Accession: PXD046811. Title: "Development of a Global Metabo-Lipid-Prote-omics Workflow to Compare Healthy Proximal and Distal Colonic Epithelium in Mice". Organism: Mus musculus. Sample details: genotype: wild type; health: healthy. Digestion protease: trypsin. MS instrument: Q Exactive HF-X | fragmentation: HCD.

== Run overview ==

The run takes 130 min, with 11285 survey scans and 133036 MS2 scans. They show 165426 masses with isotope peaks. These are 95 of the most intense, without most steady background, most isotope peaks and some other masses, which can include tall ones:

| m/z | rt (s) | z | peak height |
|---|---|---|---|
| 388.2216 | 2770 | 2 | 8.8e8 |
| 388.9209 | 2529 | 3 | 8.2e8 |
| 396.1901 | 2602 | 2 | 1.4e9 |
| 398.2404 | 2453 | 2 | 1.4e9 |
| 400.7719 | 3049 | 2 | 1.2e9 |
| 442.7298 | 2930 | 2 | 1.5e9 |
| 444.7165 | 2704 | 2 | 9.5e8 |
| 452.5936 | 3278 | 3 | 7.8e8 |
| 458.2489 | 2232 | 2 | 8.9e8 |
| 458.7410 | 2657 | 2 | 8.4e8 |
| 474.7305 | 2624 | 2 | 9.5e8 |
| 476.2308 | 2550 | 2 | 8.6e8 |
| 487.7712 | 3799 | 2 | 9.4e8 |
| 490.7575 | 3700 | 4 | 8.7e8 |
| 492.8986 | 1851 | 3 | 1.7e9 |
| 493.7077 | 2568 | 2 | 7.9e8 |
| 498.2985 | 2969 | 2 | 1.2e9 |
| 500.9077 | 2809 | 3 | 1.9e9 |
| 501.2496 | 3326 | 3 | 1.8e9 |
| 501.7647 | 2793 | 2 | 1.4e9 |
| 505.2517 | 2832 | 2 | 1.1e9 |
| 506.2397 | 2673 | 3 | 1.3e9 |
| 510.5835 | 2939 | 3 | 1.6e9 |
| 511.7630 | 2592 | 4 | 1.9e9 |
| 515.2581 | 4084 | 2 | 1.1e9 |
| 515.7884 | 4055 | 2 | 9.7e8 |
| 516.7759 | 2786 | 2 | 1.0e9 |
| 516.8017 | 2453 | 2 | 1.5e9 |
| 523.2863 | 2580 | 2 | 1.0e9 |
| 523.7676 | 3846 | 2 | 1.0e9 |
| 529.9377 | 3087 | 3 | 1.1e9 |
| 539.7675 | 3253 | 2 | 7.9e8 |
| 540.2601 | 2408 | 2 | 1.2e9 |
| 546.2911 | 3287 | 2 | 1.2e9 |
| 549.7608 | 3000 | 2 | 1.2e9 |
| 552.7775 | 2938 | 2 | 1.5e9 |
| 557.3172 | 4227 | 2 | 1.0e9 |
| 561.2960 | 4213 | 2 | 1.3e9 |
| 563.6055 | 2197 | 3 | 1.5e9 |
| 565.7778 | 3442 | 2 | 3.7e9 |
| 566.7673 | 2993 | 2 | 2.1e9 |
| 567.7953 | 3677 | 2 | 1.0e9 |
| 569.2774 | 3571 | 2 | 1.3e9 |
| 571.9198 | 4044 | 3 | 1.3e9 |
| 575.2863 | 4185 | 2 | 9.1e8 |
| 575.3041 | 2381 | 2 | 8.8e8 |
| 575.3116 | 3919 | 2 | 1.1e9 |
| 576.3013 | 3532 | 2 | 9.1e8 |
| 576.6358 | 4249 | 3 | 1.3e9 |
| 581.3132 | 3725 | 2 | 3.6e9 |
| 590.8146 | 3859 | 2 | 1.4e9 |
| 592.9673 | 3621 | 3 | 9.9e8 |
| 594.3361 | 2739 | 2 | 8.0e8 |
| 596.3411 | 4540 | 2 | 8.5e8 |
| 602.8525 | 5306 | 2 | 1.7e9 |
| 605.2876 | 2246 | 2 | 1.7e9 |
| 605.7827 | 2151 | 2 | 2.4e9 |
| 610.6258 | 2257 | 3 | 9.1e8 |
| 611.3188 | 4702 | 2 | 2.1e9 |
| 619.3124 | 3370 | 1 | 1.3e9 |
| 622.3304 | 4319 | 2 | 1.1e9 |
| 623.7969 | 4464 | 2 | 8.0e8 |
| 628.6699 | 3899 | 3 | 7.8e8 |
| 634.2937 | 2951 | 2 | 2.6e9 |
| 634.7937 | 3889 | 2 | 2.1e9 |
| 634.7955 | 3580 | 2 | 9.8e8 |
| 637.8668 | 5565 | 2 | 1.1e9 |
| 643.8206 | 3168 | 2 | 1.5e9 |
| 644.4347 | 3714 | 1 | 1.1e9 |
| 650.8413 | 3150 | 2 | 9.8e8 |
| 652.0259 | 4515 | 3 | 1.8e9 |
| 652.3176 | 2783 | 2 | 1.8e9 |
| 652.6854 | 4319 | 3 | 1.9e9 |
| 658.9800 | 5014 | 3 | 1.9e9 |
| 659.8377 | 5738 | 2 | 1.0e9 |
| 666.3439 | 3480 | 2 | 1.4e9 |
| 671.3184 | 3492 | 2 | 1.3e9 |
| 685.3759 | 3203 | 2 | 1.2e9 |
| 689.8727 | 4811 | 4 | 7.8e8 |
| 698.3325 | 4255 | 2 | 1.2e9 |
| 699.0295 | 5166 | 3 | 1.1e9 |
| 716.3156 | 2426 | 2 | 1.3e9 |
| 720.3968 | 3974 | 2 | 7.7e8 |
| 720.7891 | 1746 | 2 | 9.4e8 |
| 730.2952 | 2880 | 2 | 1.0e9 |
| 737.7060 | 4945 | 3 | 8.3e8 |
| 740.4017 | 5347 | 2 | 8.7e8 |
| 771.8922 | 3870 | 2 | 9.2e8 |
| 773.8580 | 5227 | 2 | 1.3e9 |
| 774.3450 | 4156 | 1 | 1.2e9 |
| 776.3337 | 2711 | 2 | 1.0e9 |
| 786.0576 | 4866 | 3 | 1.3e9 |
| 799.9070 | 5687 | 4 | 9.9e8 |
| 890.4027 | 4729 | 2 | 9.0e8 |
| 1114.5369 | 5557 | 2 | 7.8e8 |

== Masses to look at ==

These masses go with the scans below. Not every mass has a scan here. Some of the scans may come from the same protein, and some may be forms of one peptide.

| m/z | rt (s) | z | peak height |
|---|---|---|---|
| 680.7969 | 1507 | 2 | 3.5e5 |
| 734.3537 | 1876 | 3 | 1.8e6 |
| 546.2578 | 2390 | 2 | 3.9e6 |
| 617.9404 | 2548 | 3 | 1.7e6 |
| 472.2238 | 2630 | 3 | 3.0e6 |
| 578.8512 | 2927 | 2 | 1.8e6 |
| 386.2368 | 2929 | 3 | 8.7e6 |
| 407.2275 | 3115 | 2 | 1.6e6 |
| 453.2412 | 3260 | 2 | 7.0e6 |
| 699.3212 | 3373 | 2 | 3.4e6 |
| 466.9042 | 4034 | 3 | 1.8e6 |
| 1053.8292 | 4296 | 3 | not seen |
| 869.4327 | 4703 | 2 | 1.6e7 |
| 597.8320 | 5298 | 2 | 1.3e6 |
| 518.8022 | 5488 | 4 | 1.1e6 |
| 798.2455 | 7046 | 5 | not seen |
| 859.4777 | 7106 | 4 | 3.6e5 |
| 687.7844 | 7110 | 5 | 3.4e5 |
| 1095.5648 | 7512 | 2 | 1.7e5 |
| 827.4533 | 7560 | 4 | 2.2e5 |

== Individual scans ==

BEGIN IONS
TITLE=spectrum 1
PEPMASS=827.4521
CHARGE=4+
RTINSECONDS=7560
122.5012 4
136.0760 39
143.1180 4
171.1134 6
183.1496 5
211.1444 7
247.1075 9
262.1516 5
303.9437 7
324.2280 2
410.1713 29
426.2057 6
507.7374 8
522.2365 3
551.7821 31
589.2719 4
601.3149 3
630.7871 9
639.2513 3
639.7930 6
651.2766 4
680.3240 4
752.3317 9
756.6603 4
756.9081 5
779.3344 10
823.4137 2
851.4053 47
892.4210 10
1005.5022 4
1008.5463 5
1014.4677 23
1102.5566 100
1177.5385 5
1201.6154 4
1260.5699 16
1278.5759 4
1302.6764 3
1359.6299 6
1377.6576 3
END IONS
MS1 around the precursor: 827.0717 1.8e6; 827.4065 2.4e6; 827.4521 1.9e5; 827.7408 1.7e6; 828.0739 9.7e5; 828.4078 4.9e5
Annotated peaks:
- Imm-Y, 136.0760
- a2, 143.1180
- b2, 171.1134
- y26++++, 756.6603
- y26++++ 13C, 756.9081
- y9, 1008.5463
Possible sequences:
1. AVLPAVC[Carbamidomethyl]FNRPFLIVIYHTSAQSILFMAK 60%
2. another sequence or form 40%
Source protein: Serine (or cysteine) peptidase inhibitor, clade A, member 3K (Serpina3k, A0A0R4J0I1), if the peptide is right
Further peaks fit a co-eluting peptide: HGWEELVYYTVPLIQEMESR (3+, m/z 827.07): y2 262.1516, y4 522.2365, b5 639.2513, y5 651.2766, b6 752.3317, y6 779.3344, b7 851.4053, y7 892.4210, y8 1005.5022, b8 1014.4677, y9 1102.5566, b9 1177.5385, b10 1278.5759, y11 1302.6764

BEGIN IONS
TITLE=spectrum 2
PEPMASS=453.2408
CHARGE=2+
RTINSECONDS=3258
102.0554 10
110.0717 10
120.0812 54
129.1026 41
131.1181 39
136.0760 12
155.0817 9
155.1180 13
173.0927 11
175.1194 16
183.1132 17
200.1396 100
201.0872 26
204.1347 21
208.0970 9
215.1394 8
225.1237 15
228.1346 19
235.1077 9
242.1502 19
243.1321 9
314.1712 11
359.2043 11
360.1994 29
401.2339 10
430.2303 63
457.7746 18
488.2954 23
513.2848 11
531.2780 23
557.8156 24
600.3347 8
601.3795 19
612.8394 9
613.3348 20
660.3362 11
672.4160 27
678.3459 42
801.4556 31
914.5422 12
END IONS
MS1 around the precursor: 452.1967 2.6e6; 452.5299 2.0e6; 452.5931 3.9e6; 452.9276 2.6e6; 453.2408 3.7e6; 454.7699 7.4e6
Annotated peaks:
- Imm-E, 102.0554
- Imm-F, 120.0812
- y1-H2O, 129.1026
- a2, 200.1396
- y2, 204.1347
- b2, 228.1346
- y4, 430.2303
- y5, 531.2780
- y6-H2O, 660.3362
- y6, 678.3459
Possible sequences:
1. NLFTPEGK 99%
Source protein: Mitochondrial carnitine/acylcarnitine carrier protein (Slc25a20, Q9Z2Z6)
Further peaks fit a co-eluting peptide: LQAEIEALKGQR (3+, m/z 452.59): y1 175.1194, b2 242.1502, y3 360.1994, y4 488.2954, y5 601.3795, y6 672.4160, y7 801.4556, y8 914.5422

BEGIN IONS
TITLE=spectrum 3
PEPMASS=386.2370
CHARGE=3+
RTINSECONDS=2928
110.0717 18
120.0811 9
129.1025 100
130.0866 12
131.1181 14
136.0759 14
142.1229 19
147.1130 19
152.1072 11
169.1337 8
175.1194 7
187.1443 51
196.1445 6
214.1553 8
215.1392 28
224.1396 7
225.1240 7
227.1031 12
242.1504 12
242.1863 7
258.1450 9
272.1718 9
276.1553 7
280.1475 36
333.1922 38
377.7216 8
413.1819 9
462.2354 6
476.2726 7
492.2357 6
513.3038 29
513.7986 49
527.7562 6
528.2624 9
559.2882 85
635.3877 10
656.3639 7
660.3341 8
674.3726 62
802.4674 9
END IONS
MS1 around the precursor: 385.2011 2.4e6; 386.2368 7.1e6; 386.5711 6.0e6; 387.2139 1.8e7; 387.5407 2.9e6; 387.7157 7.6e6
Annotated peaks:
- y1-H2O, 129.1025
- y1-NH3, 130.0866
- y1, 147.1130
- a2, 214.1553
- b2-H2O, 224.1396
- b2-NH3, 225.1240
- b2, 242.1504
- y2-H2O, 258.1450
- y2, 276.1553
- y4, 476.2726
- y9-H2O++, 513.3038
- y9-NH3++, 513.7986
- y6-H2O, 656.3639
- y6, 674.3726
- y7, 802.4674
Possible sequences:
1. IQLKPTSIEK 99%
Source protein: Mannose-1-phosphate guanylyltransferase catalytic subunit beta (Gmppb, Q8BTZ7)

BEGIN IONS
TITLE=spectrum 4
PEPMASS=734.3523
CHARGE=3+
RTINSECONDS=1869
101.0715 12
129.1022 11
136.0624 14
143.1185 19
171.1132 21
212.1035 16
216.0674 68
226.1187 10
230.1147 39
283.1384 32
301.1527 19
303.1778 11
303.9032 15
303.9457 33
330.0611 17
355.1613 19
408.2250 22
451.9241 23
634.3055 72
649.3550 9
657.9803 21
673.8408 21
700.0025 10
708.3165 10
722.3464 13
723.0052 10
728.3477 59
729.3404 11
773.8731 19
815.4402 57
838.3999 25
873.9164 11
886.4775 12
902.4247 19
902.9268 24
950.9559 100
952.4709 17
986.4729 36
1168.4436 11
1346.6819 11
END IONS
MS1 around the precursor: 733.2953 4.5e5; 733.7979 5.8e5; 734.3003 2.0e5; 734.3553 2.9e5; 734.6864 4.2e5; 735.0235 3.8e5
Annotated peaks:
- a1, 101.0715
- b2-H2O, 212.1035
- APG internal, 226.1187
- b2, 230.1147
- b3-H2O, 283.1384
- b3, 301.1527
- y3, 303.1778
- PGAE internal, 355.1613
- y8++, 408.2250
- y20+++, 634.3055
- y14++, 673.8408
- prec-H2O+++, 728.3477
- y16++, 773.8731
- y8, 815.4402
- y17++, 838.3999
- y18++, 873.9164
- y9, 886.4775
- y19++, 902.4247
- y19++ 13C, 902.9268
- y20++, 950.9559
- y21++, 986.4729
- y14, 1346.6819
Possible sequences:
1. QTAPGAEAEGSTSQAPGKTEGAR 90%
Source protein: Alpha-taxilin (Txlna, Q6PAM1)

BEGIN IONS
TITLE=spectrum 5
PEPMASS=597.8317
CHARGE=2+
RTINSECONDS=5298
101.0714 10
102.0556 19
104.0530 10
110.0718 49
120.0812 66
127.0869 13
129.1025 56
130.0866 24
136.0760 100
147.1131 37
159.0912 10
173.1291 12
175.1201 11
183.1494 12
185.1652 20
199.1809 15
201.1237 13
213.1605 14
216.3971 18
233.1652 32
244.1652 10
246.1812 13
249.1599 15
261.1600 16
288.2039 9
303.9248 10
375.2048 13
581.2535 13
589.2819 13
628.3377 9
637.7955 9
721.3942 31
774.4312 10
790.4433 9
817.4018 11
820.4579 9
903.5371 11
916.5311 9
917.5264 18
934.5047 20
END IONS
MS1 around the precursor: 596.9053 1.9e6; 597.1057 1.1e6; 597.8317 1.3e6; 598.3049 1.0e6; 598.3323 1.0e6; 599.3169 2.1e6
Annotated peaks:
- Imm-M, 104.0530
- Imm-F, 120.0812
- y1-H2O, 129.1025
- y1-NH3, 130.0866
- y1, 147.1131
- a2, 233.1652
- b2, 261.1600
- b3, 375.2048
- y7, 721.3942
- y8, 820.4579
- y9, 934.5047
Possible sequences:
1. IFNVGMSVLSK 90%
Source protein: Protein KHNYN (Khnyn, Q80U38)

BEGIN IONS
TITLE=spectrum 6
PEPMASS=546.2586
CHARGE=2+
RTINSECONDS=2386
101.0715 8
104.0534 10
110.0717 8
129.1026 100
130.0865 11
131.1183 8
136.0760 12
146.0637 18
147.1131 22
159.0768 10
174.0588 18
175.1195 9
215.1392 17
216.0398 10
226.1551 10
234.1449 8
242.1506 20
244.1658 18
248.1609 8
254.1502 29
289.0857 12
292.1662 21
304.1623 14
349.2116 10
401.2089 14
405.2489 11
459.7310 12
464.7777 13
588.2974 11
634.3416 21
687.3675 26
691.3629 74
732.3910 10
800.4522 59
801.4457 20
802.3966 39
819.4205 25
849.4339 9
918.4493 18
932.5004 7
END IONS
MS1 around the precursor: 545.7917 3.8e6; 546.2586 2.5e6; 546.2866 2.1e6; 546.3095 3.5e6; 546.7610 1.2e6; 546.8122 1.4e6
Annotated peaks:
- Imm-M, 104.0534
- y1-H2O, 129.1026
- y1-NH3, 130.0865
- a1, 146.0637
- y1, 147.1131
- b1, 174.0588
- b2, 289.0857
- y8++, 459.7310
- y6, 732.3910
- y8, 918.4493
Possible sequences:
1. [Acetyl]-MDADKDNIK 99%
Source protein: N-myc-interactor (Nmi, O35309)
Further peaks fit a co-eluting peptide: GTIQGGLDTTK (2+, m/z 545.79): b2 159.0768, y2 248.1609, y3 349.2116, y6 634.3416, y7 691.3629, y8 819.4205, y9 932.5004

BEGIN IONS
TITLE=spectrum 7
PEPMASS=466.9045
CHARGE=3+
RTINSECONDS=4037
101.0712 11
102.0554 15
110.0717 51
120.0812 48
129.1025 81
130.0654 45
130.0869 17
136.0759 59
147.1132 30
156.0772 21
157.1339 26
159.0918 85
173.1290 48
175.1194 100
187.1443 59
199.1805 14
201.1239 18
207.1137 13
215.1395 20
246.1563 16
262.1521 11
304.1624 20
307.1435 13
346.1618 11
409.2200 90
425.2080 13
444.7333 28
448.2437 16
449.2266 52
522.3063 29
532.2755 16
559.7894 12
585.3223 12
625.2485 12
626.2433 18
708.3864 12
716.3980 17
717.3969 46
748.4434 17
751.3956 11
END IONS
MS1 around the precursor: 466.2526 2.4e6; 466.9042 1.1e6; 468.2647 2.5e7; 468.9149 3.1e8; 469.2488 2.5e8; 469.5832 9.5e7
Annotated peaks:
- Imm-H, 110.0717
- Imm-F, 120.0812
- Imm-Y, 136.0759
- Imm-W, 159.0918
- y1, 175.1194
- y2, 246.1563
- b5++, 346.1618
- y3, 409.2200
- y4, 522.3063
- y5, 708.3864
Possible sequences:
1. YKHFDWLYAR 99%
Source protein: Sorting nexin-18 (Snx18, Q91ZR2)

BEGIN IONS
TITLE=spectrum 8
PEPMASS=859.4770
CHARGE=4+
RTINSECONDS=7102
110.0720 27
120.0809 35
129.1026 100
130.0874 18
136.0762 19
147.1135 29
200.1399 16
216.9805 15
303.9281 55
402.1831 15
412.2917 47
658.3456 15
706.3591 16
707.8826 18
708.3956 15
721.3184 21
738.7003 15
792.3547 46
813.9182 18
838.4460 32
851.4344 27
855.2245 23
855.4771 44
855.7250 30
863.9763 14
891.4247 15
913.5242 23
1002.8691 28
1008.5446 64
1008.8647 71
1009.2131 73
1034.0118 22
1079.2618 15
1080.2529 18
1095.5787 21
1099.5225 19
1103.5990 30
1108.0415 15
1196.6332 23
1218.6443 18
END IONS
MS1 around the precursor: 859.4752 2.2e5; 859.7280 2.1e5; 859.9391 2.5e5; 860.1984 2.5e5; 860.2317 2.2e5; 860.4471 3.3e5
Annotated peaks:
- Imm-H, 110.0720
- Imm-F, 120.0809
- y1-H2O, 129.1026
- y1-NH3, 130.0874
- Imm-Y, 136.0762
- y1, 147.1135
- b2, 200.1399
- b4, 412.2917
- y12-H2O++, 658.3456
- prec-NH3++++, 855.2245
- b15-NH3++, 855.4771
- b16++, 913.5242
- y9, 1008.5446
- y28+++, 1079.2618
- y10, 1095.5787
- y11, 1196.6332
Possible sequences:
1. KAVLPAVC[Carbamidomethyl]FNRPFLIVIYHTSAQSILFMAK 60%
2. another sequence or form 40%
Source protein: Serine (or cysteine) peptidase inhibitor, clade A, member 3K (Serpina3k, A0A0R4J0I1), if the peptide is right

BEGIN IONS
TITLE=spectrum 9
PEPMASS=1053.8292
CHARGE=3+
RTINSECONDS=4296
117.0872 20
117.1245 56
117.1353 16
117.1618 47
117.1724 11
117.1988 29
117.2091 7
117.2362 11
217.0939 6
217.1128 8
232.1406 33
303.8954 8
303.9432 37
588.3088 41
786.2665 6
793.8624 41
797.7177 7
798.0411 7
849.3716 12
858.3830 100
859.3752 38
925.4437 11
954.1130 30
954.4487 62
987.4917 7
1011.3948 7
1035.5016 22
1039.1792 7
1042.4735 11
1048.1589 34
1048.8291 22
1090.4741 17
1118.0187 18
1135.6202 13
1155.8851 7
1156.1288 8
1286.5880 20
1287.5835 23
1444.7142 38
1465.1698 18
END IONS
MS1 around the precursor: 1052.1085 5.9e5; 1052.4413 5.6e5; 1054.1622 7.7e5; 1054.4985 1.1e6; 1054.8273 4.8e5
Annotated peaks:
- y2, 232.1406
- y5, 588.3088
- y14++, 793.8624
- y15-H2O++, 849.3716
- y15++, 858.3830
- b8, 925.4437
- y25+++, 954.1130
- y25+++ 13C, 954.4487
- b18++, 1035.5016
- prec-NH3+++, 1048.1589
- y10, 1090.4741
- y20++, 1118.0187
- b23++, 1286.5880
- b13, 1444.7142
Possible sequences:
1. GLEGPWERPPPLDEPQRDGNSEDQVEGR 60%
2. another sequence or form 40%
Source protein: Protein phosphatase 1 regulatory subunit 1B (Ppp1r1b, Q60829), if the peptide is right

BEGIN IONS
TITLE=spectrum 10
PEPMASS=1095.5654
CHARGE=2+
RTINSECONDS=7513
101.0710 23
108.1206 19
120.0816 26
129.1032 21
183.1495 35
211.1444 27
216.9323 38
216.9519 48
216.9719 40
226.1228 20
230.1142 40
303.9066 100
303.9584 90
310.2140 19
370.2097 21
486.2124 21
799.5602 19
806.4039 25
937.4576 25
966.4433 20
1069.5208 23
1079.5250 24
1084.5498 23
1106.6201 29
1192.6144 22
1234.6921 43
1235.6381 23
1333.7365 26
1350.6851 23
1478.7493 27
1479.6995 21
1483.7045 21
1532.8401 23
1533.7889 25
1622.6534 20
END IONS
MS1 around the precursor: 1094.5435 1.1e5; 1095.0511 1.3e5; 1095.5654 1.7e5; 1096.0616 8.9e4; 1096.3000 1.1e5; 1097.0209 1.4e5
Annotated peaks:
- Imm-Q, 101.0710
- y1-H2O, 129.1032
- b2, 230.1142
- y7, 806.4039
- y8, 966.4433
- y9, 1079.5250
- y10, 1192.6144
- y12, 1350.6851
- y13, 1478.7493
Possible sequences:
1. TQLQQIQASLLC[Carbamidomethyl]SMEQALK 90%
Source protein: Hexokinase-3 (Hk3, Q3TRM8)

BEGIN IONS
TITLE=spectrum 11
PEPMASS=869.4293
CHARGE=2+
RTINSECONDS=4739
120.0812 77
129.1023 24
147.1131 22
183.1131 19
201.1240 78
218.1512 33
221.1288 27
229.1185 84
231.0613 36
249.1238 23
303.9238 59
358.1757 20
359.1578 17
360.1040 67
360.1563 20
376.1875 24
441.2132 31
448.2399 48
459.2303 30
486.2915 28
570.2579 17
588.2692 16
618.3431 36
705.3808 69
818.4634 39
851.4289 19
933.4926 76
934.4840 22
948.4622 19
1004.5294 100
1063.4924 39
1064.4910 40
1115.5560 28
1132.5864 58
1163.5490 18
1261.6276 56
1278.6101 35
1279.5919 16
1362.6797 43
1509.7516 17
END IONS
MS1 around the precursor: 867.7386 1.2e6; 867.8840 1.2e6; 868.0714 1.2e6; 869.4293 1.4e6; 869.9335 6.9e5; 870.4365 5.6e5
Annotated peaks:
- Imm-F, 120.0812
- y1-H2O, 129.1023
- y1, 147.1131
- a2, 201.1240
- y2, 218.1512
- FT-CO internal, 221.1288
- b2, 229.1185
- FT internal, 249.1238
- b3-H2O, 358.1757
- TEQ internal, 359.1578
- b3, 376.1875
- y4, 448.2399
- b4-H2O, 459.2303
- b5-H2O, 588.2692
- y6, 618.3431
- y7, 705.3808
- y8, 818.4634
- y9, 933.4926
- y10, 1004.5294
- y11-NH3, 1115.5560
- y11, 1132.5864
- y12, 1261.6276
- y13, 1362.6797
- y14, 1509.7516
Possible sequences:
1. EVFTEQADLSGITEAK 99%
Source protein: Serine (or cysteine) peptidase inhibitor, clade A, member 3K (Serpina3k, A0A0R4J0I1)

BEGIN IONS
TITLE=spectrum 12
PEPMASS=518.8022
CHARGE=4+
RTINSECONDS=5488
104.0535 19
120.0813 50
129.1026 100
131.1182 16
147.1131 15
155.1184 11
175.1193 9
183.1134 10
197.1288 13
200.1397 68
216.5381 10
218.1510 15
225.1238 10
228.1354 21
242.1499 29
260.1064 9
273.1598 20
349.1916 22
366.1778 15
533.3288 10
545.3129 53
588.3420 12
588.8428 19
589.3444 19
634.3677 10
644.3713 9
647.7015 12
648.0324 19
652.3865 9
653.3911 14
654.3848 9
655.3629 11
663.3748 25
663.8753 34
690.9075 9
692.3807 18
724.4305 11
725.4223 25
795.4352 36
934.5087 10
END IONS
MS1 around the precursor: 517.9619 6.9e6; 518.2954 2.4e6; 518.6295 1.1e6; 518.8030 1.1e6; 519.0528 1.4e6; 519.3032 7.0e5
Annotated peaks:
- Imm-M, 104.0535
- Imm-F, 120.0813
- y1-H2O, 129.1026
- y1, 147.1131
- y2-H2O, 200.1397
- y2, 218.1510
- b2-NH3, 225.1238
- b2, 242.1499
- y5++, 273.1598
- y3, 349.1916
- y5, 545.3129
- b11++, 634.3677
- b12++, 690.9075
- y6, 692.3807
- y14++, 795.4352
- y8, 934.5087
Possible sequences:
1. IQLKPTSIEKEIFPVMAK 99%
Source protein: Mannose-1-phosphate guanylyltransferase catalytic subunit beta (Gmppb, Q8BTZ7)

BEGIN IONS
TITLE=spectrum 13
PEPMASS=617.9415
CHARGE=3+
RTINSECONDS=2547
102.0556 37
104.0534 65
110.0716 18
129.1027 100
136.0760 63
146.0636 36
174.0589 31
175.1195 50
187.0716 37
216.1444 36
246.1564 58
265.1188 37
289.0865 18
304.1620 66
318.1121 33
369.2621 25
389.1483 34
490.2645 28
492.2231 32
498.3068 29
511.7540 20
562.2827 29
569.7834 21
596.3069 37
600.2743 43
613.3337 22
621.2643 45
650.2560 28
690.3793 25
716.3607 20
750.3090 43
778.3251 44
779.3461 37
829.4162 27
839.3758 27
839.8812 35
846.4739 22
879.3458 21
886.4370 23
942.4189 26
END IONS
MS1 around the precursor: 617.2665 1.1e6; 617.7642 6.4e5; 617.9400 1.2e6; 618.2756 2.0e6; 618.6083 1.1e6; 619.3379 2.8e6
Annotated peaks: nothing assigned
Possible sequences: unidentified

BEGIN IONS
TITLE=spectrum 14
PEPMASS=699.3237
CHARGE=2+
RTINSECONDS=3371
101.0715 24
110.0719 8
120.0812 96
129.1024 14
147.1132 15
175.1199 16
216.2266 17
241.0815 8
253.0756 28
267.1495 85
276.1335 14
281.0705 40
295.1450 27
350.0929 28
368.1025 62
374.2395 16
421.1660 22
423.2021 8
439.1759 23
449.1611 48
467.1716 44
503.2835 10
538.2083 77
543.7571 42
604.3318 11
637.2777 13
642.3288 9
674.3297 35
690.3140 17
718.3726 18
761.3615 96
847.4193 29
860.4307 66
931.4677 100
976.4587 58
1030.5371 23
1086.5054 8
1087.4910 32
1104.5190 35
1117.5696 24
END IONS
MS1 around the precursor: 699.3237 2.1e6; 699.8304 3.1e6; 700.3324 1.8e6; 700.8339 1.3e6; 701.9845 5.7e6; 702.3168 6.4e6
Annotated peaks:
- Imm-H, 110.0719
- y1, 175.1199
- a2, 253.0756
- b2, 281.0705
- b3-H2O, 350.0929
- b3, 368.1025
- a4, 439.1759
- b4-H2O, 449.1611
- b4, 467.1716
- b5, 538.2083
- b6, 637.2777
- y5, 674.3297
- prec-H2O++, 690.3140
- y6, 761.3615
- y7, 860.4307
- y8, 931.4677
- y9, 1030.5371
- y10, 1117.5696
Possible sequences:
1. C[Pyro-carbamidomethyl]HSVAVSPC[Carbamidomethyl]IER 75%
2. another sequence or form 25%
Source protein: N-myc-interactor (Nmi, O35309), if the peptide is right

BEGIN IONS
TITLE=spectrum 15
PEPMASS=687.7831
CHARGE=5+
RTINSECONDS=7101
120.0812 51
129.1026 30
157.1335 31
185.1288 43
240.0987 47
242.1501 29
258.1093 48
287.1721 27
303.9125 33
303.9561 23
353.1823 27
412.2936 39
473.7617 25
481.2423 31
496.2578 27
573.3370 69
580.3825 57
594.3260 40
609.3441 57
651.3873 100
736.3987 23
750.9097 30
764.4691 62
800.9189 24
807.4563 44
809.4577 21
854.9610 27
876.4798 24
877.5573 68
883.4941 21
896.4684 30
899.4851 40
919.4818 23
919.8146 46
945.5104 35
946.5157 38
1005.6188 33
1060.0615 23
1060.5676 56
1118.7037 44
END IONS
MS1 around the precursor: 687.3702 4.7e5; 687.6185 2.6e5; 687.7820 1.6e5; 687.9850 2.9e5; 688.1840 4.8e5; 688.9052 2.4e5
Annotated peaks:
- Imm-F, 120.0812
- y1-H2O, 129.1026
- b4, 412.2936
- y4, 496.2578
- b6, 580.3825
- y5, 609.3441
- b13++, 750.9097
- b14++, 807.4563
- y7, 809.4577
- y15++, 854.9610
- y23+++, 919.4818
- y23+++ 13C, 919.8146
Possible sequences:
1. KAVLPAVC[Carbamidomethyl]FNRPFLIVIYHTSAQSILFMAK 90%
Source protein: Serine (or cysteine) peptidase inhibitor, clade A, member 3K (Serpina3k, A0A0R4J0I1)
Further peaks fit a co-eluting peptide: EQLQLLPLFFK (2+, m/z 688.41): b2 258.1093, y5 651.3873, y6 764.4691, y7 877.5573, y8 1005.6188, y9 1118.7037

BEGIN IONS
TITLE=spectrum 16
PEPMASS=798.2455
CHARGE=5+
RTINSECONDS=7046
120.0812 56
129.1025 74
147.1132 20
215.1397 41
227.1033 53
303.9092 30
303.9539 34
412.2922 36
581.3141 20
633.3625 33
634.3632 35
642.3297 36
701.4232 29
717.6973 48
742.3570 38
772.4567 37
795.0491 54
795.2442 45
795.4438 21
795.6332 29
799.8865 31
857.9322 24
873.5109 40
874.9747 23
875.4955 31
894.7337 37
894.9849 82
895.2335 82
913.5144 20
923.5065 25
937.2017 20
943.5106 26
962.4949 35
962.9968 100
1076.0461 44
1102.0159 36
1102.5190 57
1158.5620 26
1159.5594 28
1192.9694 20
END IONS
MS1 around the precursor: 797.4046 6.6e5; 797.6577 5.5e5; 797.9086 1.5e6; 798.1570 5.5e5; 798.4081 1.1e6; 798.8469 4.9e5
Annotated peaks:
- Imm-F, 120.0812
- y1-H2O, 129.1025
- y1, 147.1132
- b4, 412.2922
- y16++, 874.9747
- y17++, 943.5106
Possible sequences:
1. KAVLPAVC[Carbamidomethyl]FNRPFLIVIYHTSAQSILFMAKVNNPK 60%
2. another sequence or form 40%
Source protein: Serine (or cysteine) peptidase inhibitor, clade A, member 3K (Serpina3k, A0A0R4J0I1), if the peptide is right

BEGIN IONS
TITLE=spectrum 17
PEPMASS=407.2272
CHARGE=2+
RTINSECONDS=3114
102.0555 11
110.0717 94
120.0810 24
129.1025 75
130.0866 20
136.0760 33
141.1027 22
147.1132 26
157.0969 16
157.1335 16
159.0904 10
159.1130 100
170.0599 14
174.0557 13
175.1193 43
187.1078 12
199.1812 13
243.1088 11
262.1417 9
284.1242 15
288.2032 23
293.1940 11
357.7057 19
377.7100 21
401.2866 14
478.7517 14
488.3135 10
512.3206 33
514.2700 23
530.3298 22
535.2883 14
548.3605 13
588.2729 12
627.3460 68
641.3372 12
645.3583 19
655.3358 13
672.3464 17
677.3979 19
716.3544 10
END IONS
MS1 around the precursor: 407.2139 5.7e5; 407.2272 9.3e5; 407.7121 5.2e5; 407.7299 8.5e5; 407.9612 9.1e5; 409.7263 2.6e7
Annotated peaks:
- Imm-H, 110.0717
- y1-H2O, 129.1025
- y1-NH3, 130.0866
- y1, 147.1132
- y2, 262.1417
Possible sequences:
1. HTVTLDK 85%
2. another sequence or form 15%
Source protein: FERM and PDZ domain-containing protein 1 (Frmpd1, A2AKB4)

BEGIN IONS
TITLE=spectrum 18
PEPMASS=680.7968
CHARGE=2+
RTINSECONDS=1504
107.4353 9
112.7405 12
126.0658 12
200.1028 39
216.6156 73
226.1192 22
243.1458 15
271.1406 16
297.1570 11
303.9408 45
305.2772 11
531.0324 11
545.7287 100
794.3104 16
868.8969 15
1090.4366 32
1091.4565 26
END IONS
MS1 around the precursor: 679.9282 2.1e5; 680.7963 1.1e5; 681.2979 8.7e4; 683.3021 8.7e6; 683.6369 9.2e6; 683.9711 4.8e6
Annotated peaks:
- b3, 200.1028
- GAP internal, 226.1192
- a4, 243.1458
- b4, 271.1406
- AGAP internal, 297.1570
- y11++, 545.7287
- y7, 794.3104
- y11, 1090.4366
Possible sequences:
1. AAGAPGAAC[Carbamidomethyl]GAGC[Carbamidomethyl]NR 60%
2. another sequence or form 40%
Source protein: Protein phosphatase 1 regulatory subunit (Ppp1r3d, A2AJW4), if the peptide is right

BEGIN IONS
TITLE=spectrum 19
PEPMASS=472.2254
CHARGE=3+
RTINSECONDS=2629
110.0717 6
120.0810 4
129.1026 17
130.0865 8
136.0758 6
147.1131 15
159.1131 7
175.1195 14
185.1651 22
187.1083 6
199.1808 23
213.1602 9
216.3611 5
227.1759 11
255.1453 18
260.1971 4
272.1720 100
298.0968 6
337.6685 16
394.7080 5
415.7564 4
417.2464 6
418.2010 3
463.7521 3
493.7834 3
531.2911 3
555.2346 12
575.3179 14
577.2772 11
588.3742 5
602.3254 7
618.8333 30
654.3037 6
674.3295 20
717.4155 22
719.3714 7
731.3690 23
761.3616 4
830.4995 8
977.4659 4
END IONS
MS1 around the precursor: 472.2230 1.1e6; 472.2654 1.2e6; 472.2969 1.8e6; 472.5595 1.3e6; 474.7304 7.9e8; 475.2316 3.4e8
Annotated peaks:
- Imm-H, 110.0717
- y1, 175.1195
- b2, 298.0968
- y5++, 337.6685
- y3, 417.2464
- b5, 555.2346
- y4, 577.2772
- b6, 654.3037
- y5, 674.3295
- y6, 761.3616
Possible sequences:
1. C[Carbamidomethyl]HSVAVSPC[Carbamidomethyl]IER 99%
Source protein: N-myc-interactor (Nmi, O35309)

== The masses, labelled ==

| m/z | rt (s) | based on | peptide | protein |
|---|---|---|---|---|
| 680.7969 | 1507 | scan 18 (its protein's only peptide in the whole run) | AAGAPGAAC[Carbamidomethyl]GAGC[Carbamidomethyl]NR (uncertain) | Ppp1r3d, if the peptide is right (rests on one peptide) |
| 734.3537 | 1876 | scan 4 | QTAPGAEAEGSTSQAPGKTEGAR | Txlna |
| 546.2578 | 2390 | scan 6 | [Acetyl]-MDADKDNIK | Nmi |
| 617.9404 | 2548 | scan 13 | no label | - |
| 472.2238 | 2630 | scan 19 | C[Carbamidomethyl]HSVAVSPC[Carbamidomethyl]IER | Nmi |
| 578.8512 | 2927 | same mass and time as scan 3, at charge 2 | IQLKPTSIEK | Gmppb |
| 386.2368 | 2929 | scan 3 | IQLKPTSIEK | Gmppb |
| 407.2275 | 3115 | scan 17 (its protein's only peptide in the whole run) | HTVTLDK | Frmpd1 (rests on one peptide) |
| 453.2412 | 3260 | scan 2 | NLFTPEGK | Slc25a20 |
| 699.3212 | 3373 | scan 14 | C[Pyro-carbamidomethyl]HSVAVSPC[Carbamidomethyl]IER (uncertain) | Nmi, if the peptide is right |
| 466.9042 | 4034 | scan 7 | YKHFDWLYAR | Snx18 |
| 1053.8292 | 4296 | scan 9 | GLEGPWERPPPLDEPQRDGNSEDQVEGR (uncertain) | Ppp1r1b, if the peptide is right |
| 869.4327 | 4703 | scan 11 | EVFTEQADLSGITEAK | Serpina3k |
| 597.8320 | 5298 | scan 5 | IFNVGMSVLSK | Khnyn |
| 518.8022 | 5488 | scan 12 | IQLKPTSIEKEIFPVMAK | Gmppb |
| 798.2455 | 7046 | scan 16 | KAVLPAVC[Carbamidomethyl]FNRPFLIVIYHTSAQSILFMAKVNNPK (uncertain) | Serpina3k, if the peptide is right |
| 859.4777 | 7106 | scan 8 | KAVLPAVC[Carbamidomethyl]FNRPFLIVIYHTSAQSILFMAK (uncertain) | Serpina3k, if the peptide is right |
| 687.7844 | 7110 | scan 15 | KAVLPAVC[Carbamidomethyl]FNRPFLIVIYHTSAQSILFMAK | Serpina3k |
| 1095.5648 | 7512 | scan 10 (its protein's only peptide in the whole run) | TQLQQIQASLLC[Carbamidomethyl]SMEQALK | Hk3 (rests on one peptide) |
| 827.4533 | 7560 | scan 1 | AVLPAVC[Carbamidomethyl]FNRPFLIVIYHTSAQSILFMAK (uncertain) | Serpina3k, if the peptide is right |

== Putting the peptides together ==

- Scans 3 and 12: 2 peptides of Mannose-1-phosphate guanylyltransferase catalytic subunit beta (Gmppb, Q8BTZ7). These scans cover residues 186-203 of its 360 residues.
- Scans 6 and 19: 2 peptides of N-myc-interactor (Nmi, O35309). These scans cover residues 1-9 and 231-242 of its 314 residues. Scan 14 may belong here too.
- Scans 11 and 15: 2 peptides of Serine (or cysteine) peptidase inhibitor, clade A, member 3K (Serpina3k, A0A0R4J0I1). These scans cover residues 335-350 and 384-413 of its 418 residues. Scans 1, 8 and 16 may belong here too.